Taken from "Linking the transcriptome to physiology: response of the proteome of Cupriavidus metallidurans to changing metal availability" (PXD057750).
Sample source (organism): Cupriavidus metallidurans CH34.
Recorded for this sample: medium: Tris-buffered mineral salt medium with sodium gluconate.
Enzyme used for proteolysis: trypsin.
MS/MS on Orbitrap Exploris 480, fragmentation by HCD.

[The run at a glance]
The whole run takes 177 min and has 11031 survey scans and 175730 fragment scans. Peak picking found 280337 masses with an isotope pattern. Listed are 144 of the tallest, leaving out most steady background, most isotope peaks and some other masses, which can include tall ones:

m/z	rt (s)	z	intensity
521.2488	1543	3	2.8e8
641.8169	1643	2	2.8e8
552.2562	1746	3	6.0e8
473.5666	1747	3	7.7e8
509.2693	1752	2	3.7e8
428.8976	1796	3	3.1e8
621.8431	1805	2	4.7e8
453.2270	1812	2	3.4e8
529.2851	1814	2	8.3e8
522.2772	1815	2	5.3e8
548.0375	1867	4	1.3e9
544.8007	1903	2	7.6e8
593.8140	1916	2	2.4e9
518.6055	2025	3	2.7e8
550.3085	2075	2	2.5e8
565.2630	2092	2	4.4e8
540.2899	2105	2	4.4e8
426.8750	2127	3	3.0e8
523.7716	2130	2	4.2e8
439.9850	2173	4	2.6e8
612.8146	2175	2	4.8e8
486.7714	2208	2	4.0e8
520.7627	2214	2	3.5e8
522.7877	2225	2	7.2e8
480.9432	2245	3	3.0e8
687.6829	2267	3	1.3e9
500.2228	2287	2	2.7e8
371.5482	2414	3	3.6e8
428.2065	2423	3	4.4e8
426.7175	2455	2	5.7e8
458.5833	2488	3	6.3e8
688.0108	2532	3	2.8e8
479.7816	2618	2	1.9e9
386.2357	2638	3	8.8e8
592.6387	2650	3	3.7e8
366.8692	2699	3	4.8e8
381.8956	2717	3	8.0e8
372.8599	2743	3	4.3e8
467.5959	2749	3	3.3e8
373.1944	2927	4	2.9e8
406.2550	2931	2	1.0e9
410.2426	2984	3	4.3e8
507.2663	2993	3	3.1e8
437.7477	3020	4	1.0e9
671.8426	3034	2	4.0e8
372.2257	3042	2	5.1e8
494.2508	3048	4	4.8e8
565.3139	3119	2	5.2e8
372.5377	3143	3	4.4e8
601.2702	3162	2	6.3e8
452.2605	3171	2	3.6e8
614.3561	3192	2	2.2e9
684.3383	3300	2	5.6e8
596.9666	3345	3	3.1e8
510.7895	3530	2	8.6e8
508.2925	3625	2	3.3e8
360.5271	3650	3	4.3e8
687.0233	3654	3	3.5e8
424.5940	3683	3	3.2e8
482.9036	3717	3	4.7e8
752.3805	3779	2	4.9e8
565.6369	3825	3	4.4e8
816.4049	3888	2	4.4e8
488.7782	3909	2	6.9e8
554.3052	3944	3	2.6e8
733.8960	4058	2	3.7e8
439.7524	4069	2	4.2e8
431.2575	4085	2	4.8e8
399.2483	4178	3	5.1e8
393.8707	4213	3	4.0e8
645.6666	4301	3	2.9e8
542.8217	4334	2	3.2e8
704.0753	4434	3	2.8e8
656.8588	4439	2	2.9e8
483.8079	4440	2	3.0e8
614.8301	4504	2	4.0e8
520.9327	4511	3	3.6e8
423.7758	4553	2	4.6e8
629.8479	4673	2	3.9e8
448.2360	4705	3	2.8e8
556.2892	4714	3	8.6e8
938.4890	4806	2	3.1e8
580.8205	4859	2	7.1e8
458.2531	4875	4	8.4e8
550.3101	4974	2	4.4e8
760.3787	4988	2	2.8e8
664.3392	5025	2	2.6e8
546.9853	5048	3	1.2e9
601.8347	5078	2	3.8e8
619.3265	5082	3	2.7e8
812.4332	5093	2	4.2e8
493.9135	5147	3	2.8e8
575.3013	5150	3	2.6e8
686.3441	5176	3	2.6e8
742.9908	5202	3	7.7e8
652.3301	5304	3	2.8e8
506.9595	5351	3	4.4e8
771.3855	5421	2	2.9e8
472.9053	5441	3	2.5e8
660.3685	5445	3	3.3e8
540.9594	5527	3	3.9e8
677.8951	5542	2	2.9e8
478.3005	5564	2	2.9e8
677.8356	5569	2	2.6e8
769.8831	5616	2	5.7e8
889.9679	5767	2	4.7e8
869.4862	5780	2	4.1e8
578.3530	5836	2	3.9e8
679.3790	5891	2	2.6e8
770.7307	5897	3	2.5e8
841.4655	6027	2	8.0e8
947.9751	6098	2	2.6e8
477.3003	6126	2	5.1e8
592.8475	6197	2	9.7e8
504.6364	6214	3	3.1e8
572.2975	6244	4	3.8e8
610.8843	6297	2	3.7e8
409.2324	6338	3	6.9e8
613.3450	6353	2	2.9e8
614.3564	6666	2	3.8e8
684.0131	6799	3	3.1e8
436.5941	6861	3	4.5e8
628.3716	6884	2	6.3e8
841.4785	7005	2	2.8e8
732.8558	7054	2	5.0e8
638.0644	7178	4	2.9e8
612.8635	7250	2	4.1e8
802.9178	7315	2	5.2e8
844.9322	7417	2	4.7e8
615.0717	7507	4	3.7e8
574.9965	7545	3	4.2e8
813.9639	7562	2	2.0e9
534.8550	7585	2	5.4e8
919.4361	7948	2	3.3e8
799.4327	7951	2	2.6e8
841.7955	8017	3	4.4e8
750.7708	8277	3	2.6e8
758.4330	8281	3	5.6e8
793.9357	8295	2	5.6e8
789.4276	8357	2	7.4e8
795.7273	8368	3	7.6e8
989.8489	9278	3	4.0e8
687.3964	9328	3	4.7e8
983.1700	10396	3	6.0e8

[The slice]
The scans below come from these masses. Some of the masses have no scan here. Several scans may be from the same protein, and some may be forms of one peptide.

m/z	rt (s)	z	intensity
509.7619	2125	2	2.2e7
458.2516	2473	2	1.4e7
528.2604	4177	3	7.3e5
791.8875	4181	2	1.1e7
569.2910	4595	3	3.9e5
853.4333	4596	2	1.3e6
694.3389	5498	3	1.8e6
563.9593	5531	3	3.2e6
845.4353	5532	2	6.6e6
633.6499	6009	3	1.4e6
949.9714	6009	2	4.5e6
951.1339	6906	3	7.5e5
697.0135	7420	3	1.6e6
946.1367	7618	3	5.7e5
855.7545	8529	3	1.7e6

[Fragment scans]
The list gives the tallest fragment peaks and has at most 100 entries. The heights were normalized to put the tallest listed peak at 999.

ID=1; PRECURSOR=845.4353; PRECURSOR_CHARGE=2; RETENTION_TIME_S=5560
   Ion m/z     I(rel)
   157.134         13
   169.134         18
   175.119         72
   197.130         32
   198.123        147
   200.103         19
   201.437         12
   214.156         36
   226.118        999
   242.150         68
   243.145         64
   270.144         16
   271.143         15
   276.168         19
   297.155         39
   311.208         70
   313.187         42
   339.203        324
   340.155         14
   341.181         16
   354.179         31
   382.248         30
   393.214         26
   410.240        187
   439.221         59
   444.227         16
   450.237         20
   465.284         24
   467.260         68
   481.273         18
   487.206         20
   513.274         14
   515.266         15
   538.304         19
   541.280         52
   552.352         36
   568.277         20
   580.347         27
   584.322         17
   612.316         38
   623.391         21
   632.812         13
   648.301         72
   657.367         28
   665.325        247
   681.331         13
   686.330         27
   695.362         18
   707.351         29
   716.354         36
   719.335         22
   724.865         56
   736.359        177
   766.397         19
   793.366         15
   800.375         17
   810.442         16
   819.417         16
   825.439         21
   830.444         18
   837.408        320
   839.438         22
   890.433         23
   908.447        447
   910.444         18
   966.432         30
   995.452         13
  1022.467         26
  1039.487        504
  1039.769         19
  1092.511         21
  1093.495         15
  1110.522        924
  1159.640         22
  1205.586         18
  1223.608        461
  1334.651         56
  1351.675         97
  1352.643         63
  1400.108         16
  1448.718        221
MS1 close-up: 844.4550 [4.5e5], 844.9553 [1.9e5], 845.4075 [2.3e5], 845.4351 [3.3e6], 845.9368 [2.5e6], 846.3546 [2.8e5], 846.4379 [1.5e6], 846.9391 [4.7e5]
Fragment ions:
y1 175.119
int(PQ-CO) 198.123
a3 214.156
int(PQ) 226.118
b3 242.150
int(TAP) 270.144
y2 276.168
a4 311.208
int(QIA) 313.187
b4 339.203
int(ATAP) 341.181
int(PQIA) 410.240
int(QIAM) 444.227
b5-NH3 450.237
b5 467.260
int(PQIAM) 541.280
a6 552.352
y4 568.277
b6 580.347
y11++ 612.316
y5-NH3 648.301
y5 665.325
y13-NH3++ 716.354
y6-NH3 719.335
y13++ 724.865
y6 736.359
y7 837.408
y8-H2O 890.433
y8 908.447
y9-NH3 1022.467
y9 1039.487
y10-H2O 1092.511
y10-NH3 1093.495
y10 1110.522
y11-H2O 1205.586
y11 1223.608
y12-NH3 1334.651
y12 1351.675
y13 1448.718
Sequence: AGIPQIAMATAPEYTR
Confidence: very strong, 99%

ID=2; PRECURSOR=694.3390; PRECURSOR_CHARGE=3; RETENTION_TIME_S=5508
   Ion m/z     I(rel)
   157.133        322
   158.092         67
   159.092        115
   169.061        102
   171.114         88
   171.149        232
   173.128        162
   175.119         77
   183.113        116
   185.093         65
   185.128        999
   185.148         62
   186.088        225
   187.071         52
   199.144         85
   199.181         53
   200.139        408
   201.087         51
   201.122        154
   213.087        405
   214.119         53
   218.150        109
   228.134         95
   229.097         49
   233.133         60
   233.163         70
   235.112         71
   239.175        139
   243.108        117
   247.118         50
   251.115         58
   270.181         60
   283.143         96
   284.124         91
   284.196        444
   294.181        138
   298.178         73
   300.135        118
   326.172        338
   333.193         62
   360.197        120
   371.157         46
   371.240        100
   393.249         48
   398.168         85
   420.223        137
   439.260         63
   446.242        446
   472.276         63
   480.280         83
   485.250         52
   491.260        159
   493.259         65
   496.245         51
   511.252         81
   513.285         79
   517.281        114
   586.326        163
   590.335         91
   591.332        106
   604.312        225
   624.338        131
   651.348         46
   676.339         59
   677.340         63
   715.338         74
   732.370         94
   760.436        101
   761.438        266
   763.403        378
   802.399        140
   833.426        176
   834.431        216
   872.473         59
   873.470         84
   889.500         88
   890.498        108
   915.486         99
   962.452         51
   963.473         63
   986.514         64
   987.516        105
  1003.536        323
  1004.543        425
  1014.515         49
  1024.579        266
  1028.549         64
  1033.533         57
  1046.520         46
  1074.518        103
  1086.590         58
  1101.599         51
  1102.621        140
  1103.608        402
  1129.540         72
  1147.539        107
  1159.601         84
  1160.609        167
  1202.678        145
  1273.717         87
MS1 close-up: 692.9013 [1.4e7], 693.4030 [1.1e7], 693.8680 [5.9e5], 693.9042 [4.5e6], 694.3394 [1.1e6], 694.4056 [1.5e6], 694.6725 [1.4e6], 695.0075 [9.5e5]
Fragment ions:
a2 158.092
b2-NH3 169.061
b2 186.088
y2-H2O 200.139
y2-NH3 201.122
y2 218.150
b3 283.143
b4 398.168
y4 446.242
b5 511.252
y5 517.281
y6 604.312
b6 624.338
y7-NH3 715.338
y7 732.370
y8 833.426
y9 962.452
y12-H2O 1129.540
y12 1147.539
Sequence: ANPDIIFYGGAETQSAPMAK
Confidence: very strong, 99%
Probable co-eluting peptide: IAVVNQGLVASWK (2+, m/z 692.90): b2 185.128, b3 284.196, y2 333.193, y3 420.223, y4 491.260, y5 590.335, y7 760.436, y10 1101.599

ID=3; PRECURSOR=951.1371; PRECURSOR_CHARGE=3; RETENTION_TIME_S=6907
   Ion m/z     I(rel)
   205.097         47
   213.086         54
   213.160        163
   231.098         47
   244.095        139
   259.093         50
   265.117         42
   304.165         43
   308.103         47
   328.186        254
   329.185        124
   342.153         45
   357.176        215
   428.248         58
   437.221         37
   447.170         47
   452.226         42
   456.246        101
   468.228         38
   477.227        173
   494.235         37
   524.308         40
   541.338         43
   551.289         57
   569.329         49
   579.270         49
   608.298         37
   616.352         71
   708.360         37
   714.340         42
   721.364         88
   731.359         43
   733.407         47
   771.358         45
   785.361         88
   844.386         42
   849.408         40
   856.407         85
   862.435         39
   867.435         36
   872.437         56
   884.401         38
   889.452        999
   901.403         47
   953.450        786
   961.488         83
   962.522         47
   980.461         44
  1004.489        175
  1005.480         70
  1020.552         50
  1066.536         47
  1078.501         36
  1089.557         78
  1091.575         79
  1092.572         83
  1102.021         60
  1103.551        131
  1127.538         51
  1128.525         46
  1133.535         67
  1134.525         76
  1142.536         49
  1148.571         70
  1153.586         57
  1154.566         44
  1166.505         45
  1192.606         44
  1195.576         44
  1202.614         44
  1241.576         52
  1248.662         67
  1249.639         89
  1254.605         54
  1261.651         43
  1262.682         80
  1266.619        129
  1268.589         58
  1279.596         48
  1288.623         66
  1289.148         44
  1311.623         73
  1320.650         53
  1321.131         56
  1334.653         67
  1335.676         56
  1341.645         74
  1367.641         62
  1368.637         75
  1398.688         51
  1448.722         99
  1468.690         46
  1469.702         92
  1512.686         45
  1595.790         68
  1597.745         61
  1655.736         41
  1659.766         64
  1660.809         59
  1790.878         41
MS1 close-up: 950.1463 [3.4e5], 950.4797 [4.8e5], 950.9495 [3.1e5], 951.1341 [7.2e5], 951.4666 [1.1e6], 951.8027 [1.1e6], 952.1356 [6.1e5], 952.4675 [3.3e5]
Fragment ions:
b2 213.160
int(DAG) 244.095
b3 328.186
int(DAGI) 357.176
a5 428.248
y3 452.226
b5 456.246
y8-H2O++ 468.228
y8++ 477.227
a6 541.338
y4 551.289
b6 569.329
y6-CH4SO 721.364
y6 785.361
y7 856.407
b9-H2O 867.435
y8-CH4SO 889.452
y8 953.450
y9 1066.536
y21-NH3++ 1133.535
b23-NH3++ 1142.536
y10 1153.586
b12 1192.606
y11 1254.605
y12 1311.623
y13 1398.688
y14-CH4SO 1448.722
y14 1512.686
y15-CH4SO 1595.790
y15 1659.766
Sequence: LVDAGIQGMLGHFNSGTSIPASM(ox)VYNR
Confidence: very strong, 99%

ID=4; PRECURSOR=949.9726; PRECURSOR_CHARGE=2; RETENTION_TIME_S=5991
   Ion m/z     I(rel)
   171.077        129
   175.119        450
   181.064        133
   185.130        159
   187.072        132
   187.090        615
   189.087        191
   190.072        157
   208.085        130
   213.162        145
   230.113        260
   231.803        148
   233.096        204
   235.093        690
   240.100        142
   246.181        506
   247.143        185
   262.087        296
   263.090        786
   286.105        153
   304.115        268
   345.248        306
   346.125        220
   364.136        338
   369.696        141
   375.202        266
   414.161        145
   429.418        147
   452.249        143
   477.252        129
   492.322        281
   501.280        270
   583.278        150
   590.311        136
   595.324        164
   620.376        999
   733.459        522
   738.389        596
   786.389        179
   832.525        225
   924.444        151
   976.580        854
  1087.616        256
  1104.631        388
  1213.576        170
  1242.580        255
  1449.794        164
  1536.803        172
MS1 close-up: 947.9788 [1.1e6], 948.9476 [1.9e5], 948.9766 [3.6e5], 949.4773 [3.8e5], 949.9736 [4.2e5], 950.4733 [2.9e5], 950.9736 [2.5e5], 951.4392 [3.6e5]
Fragment ions:
int(TS-H2O) 171.077
int(TS) 189.087
int(TQ) 230.113
int(MT) 233.096
a2 235.093
y2 246.181
int(FV) 247.143
b2 263.090
int(TSD-H2O) 286.105
int(TSD) 304.115
y3 345.248
b3-H2O 346.125
b3 364.136
int(GAFV) 375.202
y4 492.322
y6 620.376
y7 733.459
y8 832.525
y10 976.580
y11-NH3 1087.616
y11 1104.631
Sequence: MMTSDTQQGSVIGAFVVK
Confidence: very strong, 99%

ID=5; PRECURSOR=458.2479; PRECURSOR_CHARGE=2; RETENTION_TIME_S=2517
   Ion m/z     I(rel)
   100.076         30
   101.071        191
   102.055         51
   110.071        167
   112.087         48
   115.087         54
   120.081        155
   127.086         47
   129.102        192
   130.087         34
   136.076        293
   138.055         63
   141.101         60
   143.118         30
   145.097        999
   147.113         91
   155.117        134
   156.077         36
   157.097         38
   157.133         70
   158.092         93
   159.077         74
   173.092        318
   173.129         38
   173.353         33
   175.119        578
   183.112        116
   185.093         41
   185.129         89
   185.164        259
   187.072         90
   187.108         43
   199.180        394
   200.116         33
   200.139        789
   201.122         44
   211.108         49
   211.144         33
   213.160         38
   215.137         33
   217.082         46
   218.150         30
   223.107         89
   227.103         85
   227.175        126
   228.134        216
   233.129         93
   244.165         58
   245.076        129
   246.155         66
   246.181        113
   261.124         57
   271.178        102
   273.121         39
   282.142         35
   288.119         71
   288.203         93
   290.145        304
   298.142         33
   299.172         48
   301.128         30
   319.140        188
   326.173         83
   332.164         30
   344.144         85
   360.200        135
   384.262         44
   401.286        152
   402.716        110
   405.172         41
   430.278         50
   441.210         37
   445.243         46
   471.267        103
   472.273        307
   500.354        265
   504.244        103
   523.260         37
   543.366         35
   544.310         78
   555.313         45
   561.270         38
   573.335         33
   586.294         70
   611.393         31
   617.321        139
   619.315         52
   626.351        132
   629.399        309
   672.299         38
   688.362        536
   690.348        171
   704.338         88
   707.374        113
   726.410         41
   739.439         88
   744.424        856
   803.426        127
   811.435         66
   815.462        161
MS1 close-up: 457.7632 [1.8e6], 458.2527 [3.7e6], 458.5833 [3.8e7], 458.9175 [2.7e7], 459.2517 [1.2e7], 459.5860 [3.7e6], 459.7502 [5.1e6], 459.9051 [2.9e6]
Fragment ions:
imm(R-NH3) 112.087
y1-NH3 158.092
y1 175.119
a2 200.139
b2-NH3 211.108
b2 228.134
a3 271.178
y2-NH3 273.121
b3-NH3 282.142
y2 290.145
b3 299.172
y3 405.172
y4 504.244
y5 617.321
b6 626.351
y6 688.362
Sequence: NIAIVDDR
Confidence: very strong, 99%
Probable co-eluting peptide: TADEVILR (2+, m/z 458.76): b2 173.092, b3 288.119, y2 288.203, y3 401.286, y4 500.354, y5 629.399, y6 744.424, y7 815.462

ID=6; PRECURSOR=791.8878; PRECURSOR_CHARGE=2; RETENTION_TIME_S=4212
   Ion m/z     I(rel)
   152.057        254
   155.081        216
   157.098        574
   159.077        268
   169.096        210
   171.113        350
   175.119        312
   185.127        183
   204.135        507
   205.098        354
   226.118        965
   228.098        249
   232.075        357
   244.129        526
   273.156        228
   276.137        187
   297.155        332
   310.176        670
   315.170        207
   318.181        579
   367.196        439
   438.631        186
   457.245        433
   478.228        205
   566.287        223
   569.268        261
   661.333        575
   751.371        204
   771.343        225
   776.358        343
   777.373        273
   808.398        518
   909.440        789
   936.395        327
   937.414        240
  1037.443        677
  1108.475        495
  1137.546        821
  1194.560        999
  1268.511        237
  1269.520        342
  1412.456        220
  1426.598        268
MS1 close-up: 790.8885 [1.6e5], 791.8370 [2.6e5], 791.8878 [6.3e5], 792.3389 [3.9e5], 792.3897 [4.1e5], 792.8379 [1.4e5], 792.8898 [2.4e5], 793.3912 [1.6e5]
Fragment ions:
b2 171.113
y2 204.135
int(AGP) 226.118
b3 318.181
y3 367.196
y4-NH3 478.228
y5 566.287
y11++ 569.268
y7 751.371
y8 808.398
y9 909.440
y11 1137.546
y12 1194.560
Sequence: LGFAGPMTGGQAQYGK
Confidence: very strong, 99%
Probable co-eluting peptide: GVSAC(cam)ATC(cam)DGFFYK (2+, m/z 791.84): b2 157.098, b3 244.129, y2 310.176, y3 457.245, y5 661.333, y6 776.358, y7 936.395, y8 1037.443, y9 1108.475, y10 1268.511

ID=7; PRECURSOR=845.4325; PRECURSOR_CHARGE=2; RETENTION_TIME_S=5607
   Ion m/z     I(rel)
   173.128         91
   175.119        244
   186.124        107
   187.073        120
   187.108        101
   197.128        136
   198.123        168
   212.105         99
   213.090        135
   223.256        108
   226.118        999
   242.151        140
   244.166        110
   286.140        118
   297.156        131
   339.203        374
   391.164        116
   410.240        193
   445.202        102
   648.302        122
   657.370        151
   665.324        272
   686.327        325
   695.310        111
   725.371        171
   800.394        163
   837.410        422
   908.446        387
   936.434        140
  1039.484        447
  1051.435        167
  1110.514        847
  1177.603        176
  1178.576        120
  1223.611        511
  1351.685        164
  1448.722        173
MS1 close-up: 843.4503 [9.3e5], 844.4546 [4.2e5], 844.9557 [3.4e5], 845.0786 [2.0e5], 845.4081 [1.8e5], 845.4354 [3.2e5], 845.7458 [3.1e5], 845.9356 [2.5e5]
The same precursor as scan 1. Recurring here: scan 1's y1, y5, y7, y8, y9, y10, y11 and y13.
Fragment ions:
y1 175.119
int(PQ-CO) 198.123
int(PQ) 226.118
b3 242.151
b4 339.203
int(PQIA) 410.240
y5-NH3 648.302
y5 665.324
y7 837.410
y8 908.446
y9 1039.484
y10 1110.514
y11 1223.611
y13 1448.722
Sequence: AGIPQIAMATAPEYTR
Confidence: very strong, 99%

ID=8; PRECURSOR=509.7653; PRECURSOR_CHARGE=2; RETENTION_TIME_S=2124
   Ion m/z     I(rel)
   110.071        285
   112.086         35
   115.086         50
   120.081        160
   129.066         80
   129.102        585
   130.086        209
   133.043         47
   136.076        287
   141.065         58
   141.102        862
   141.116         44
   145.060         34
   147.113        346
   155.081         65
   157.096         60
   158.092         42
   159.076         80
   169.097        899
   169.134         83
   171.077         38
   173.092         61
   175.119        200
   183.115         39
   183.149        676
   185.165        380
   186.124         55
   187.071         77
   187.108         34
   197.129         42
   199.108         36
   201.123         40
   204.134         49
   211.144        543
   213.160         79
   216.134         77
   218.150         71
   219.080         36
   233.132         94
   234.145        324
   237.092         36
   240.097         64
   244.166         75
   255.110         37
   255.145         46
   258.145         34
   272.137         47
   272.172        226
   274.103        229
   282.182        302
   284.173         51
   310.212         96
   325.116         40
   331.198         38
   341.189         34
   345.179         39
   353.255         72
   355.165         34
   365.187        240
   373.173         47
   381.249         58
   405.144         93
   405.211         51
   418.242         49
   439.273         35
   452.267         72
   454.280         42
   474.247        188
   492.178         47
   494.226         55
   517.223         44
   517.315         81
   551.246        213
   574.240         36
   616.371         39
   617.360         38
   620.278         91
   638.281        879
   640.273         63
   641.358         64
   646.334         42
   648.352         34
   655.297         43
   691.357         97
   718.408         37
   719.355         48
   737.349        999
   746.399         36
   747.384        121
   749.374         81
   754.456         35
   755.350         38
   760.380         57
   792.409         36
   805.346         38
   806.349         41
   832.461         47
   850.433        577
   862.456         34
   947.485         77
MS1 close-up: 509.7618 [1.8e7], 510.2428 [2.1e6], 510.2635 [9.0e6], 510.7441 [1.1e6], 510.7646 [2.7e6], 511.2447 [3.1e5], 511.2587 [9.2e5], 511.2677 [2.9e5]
Fragment ions:
y1-H2O 129.102
y1-NH3 130.086
a2 141.102
int(SG) 145.060
y1 147.113
int(GE-CO) 159.076
b2 169.097
int(PL-CO) 183.149
int(LV-CO) 185.165
int(GE) 187.071
int(VS) 187.108
int(PL) 211.144
int(LV) 213.160
y2-H2O 216.134
int(MS) 219.080
y2 234.145
int(SGE) 274.103
b3 282.182
int(PLV) 310.212
a4 353.255
y3 365.187
int(VSGE) 373.173
b4 381.249
int(SGEM) 405.144
y9++ 474.247
y4 494.226
y5 551.246
y6 638.281
y7 737.349
y8 850.433
y9 947.485
Sequence: APLVSGEMSK
Confidence: very strong, 99%

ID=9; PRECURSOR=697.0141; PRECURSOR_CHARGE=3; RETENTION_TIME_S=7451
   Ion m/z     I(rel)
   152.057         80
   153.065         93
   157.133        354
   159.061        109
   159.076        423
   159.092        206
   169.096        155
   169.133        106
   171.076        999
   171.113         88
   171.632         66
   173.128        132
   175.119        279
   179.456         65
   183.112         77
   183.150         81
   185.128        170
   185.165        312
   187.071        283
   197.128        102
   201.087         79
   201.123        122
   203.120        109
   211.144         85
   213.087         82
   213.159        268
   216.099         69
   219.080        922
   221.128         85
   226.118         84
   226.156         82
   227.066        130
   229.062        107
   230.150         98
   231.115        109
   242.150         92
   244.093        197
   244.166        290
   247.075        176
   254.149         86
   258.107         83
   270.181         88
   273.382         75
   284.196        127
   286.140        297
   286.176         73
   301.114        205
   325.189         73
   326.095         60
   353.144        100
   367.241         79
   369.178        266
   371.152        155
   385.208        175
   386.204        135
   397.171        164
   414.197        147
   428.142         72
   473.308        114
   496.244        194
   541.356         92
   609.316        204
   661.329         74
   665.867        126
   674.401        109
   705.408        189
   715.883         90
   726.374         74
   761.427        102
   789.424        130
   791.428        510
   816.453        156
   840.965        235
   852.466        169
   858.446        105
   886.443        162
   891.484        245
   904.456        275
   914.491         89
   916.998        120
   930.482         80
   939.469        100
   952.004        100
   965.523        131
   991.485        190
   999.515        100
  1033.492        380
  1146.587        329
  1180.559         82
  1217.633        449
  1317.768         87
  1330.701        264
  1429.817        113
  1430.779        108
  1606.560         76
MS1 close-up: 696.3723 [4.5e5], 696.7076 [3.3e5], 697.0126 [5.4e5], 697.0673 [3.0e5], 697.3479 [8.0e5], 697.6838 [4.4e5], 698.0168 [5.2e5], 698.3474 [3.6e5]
Fragment ions:
a2 219.080
y2-H2O 226.156
b2-H2O 229.062
y2 244.166
b2 247.075
int(GIV) 270.181
int(VLA) 284.196
int(N(deam)GI) 286.140
int(QN(deam)G) 301.114
int(N(deam)GIV) 385.208
int(QN(deam)GI) 414.197
y4 473.308
y11++ 609.316
y12++ 665.867
y7 789.424
y15-H2O++ 791.428
y8-H2O 886.443
y8 904.456
y9 1033.492
y10 1146.587
y11 1217.633
y12 1330.701
Sequence: DMQN(deam)GIVLAIEDMNATKPK
Confidence: strong, 85%

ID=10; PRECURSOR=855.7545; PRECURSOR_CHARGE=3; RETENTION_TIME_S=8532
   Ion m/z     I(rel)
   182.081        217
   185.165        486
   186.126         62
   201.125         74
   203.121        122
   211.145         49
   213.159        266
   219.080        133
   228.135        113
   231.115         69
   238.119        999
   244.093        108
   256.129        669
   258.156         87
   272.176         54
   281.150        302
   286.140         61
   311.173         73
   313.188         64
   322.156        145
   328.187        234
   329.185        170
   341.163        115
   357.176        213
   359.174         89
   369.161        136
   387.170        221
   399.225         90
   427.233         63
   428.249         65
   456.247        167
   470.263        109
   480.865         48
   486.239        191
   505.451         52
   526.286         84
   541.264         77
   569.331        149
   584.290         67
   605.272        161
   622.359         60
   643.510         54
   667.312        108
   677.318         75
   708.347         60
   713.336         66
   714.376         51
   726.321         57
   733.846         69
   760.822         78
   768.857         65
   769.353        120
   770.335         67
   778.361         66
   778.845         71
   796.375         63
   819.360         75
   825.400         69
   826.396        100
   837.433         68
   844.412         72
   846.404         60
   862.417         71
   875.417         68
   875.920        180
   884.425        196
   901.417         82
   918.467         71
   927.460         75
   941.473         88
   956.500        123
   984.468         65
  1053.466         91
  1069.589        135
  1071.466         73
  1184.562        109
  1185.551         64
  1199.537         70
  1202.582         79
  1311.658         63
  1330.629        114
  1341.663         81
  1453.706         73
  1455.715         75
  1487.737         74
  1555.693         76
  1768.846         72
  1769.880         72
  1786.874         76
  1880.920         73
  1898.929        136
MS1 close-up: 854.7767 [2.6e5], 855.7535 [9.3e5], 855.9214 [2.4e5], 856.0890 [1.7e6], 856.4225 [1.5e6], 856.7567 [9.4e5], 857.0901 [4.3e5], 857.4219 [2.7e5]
Relative to scan 3, this peptide measures about 286.15 Da lighter. The peaks in common include scan 3's b2, b3, b5 and b6. Moved by the same mass: that scan's y8 to 667.312 (y6 here).
Fragment ions:
y1 182.081
a2 185.165
b2 213.159
int(PAS-H2O) 238.119
int(DAG) 244.093
int(PAS) 256.129
y2 281.150
int(VDA) 286.140
b3 328.187
int(DAGI) 357.176
int(GMLG) 359.174
int(PASM) 387.170
b4 399.225
a5 428.249
b5 456.247
int(PASMV) 486.239
b6 569.331
y6 667.312
b18-H2O++ 884.425
b19-NH3++ 941.473
b14 1453.706
b18-NH3 1768.846
b19-H2O 1880.920
b19 1898.929
Sequence: LVDAGIQGMLGHFNSGTSIPASMVY
Confidence: strong, 90%

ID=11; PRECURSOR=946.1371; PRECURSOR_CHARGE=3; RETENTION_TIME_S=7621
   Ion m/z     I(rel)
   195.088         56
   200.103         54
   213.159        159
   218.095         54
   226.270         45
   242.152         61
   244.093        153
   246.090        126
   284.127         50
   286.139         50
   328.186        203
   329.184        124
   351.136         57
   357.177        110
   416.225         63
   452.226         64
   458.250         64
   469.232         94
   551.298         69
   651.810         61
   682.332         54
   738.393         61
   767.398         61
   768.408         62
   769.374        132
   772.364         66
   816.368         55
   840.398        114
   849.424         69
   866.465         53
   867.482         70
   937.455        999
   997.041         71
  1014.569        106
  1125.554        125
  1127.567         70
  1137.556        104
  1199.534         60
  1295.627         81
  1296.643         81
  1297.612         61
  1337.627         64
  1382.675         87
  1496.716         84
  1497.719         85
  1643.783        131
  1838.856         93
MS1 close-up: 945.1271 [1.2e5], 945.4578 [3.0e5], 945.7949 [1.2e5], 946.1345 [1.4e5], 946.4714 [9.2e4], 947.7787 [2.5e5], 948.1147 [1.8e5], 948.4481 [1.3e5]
Fragment ions:
int(GH) 195.088
b2 213.159
int(DAG) 244.093
int(VDA) 286.139
b3 328.186
int(DAGI) 357.177
y3 452.226
y8++ 469.232
y4 551.298
y5 682.332
y6 769.374
y7 840.398
y8 937.455
y10 1137.556
y12 1295.627
y13 1382.675
y14 1496.716
y14 13C 1497.719
y15 1643.783
Sequence: LVDAGIQGMLGHFNSGTSIPASMVYNR isolated at M+1
Confidence: very strong, 99%

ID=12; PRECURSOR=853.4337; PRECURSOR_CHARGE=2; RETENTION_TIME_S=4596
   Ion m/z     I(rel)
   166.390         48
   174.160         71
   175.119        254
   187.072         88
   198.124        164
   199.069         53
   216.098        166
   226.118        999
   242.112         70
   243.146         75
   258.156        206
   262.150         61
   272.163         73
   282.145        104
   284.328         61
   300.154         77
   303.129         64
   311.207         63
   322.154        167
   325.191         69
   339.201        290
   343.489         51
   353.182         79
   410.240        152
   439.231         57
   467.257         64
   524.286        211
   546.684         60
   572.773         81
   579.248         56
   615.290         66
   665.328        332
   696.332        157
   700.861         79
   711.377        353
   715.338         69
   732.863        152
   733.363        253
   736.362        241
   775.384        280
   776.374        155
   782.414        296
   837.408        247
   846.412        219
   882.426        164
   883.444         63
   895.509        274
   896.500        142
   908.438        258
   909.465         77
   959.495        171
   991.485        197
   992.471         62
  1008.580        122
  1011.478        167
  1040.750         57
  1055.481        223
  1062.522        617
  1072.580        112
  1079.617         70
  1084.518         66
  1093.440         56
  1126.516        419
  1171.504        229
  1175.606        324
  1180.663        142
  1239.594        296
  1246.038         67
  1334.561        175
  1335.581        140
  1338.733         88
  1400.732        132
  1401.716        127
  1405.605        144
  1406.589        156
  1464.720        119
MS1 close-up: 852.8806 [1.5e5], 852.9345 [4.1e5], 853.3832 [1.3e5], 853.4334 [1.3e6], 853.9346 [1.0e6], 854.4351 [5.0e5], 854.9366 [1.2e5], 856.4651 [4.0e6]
Against scan 1, the neutral mass is about 16.00 Da heavier. Shared peaks include scan 1's b4, b5, y1, y5, y6, y7 and y8. Shifted by that mass, divided by the ion's charge: scan 1's y9 to 1055.481, y10 to 1126.516, y11 to 1239.594, y13 to 1464.720, y13++ to 732.863.
Fragment ions:
y1 175.119
y2-H2O 258.156
a4 311.207
b4 339.201
int(PQIA) 410.240
y3 439.231
b5 467.257
y5 665.328
y13-CH4SO++ 700.861
y13++ 732.863
y13++ 13C 733.363
y6 736.362
y7 837.408
y8 908.438
y9-CH4SO 991.485
y9 1055.481
y10-CH4SO 1062.522
y10 1126.516
y11-CH4SO 1175.606
y11 1239.594
y13 1464.720
Sequence: AGIPQIAM(ox)ATAPEYTR
Confidence: very strong, 99%

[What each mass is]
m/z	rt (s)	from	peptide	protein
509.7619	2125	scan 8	APLVSGEMSK	ABC-type transporter, periplasmic component (Branched-chain amino acid transport) (Q1LHL6)
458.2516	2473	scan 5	NIAIVDDR	ABC-type transporter, periplasmic component (Branched-chain amino acid transport) (Q1LHL6)
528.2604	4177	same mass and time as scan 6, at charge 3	LGFAGPMTGGQAQYGK	ABC-type transporter, periplasmic component (Branched-chain amino acid transport) (Q1LHL6)
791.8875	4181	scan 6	LGFAGPMTGGQAQYGK	ABC-type transporter, periplasmic component (Branched-chain amino acid transport) (Q1LHL6)
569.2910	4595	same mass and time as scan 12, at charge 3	AGIPQIAM(ox)ATAPEYTR	ABC-type transporter, periplasmic component (Branched-chain amino acid transport) (Q1LHL6)
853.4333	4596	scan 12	AGIPQIAM(ox)ATAPEYTR	ABC-type transporter, periplasmic component (Branched-chain amino acid transport) (Q1LHL6)
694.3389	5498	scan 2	ANPDIIFYGGAETQSAPMAK	ABC-type transporter, periplasmic component (Branched-chain amino acid transport) (Q1LHL6)
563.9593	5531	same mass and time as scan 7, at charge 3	AGIPQIAMATAPEYTR	ABC-type transporter, periplasmic component (Branched-chain amino acid transport) (Q1LHL6)
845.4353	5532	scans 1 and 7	AGIPQIAMATAPEYTR	ABC-type transporter, periplasmic component (Branched-chain amino acid transport) (Q1LHL6)
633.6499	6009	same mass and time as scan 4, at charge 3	MMTSDTQQGSVIGAFVVK	ABC-type transporter, periplasmic component (Branched-chain amino acid transport) (Q1LHL6)
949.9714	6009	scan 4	MMTSDTQQGSVIGAFVVK	ABC-type transporter, periplasmic component (Branched-chain amino acid transport) (Q1LHL6)
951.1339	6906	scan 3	LVDAGIQGMLGHFNSGTSIPASM(ox)VYNR	ABC-type transporter, periplasmic component (Branched-chain amino acid transport) (Q1LHL6)
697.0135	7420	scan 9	DMQN(deam)GIVLAIEDMNATKPK	ABC-type transporter, periplasmic component (Branched-chain amino acid transport) (Q1LHL6)
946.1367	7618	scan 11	LVDAGIQGMLGHFNSGTSIPASMVYNR isolated at M+1	ABC-type transporter, periplasmic component (Branched-chain amino acid transport) (Q1LHL6)
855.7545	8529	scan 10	LVDAGIQGMLGHFNSGTSIPASMVY	ABC-type transporter, periplasmic component (Branched-chain amino acid transport) (Q1LHL6)

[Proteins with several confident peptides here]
- Scans 1, 2, 3, 4, 5, 6, 7, 8, 9, 10, 11 and 12: 9 peptides of ABC-type transporter, periplasmic component (Branched-chain amino acid transport) (Rmet_3488, Q1LHL6). These scans cover residues 34-68, 97-139, 148-165, 171-178, 223-242 and 251-260 of its 383 residues.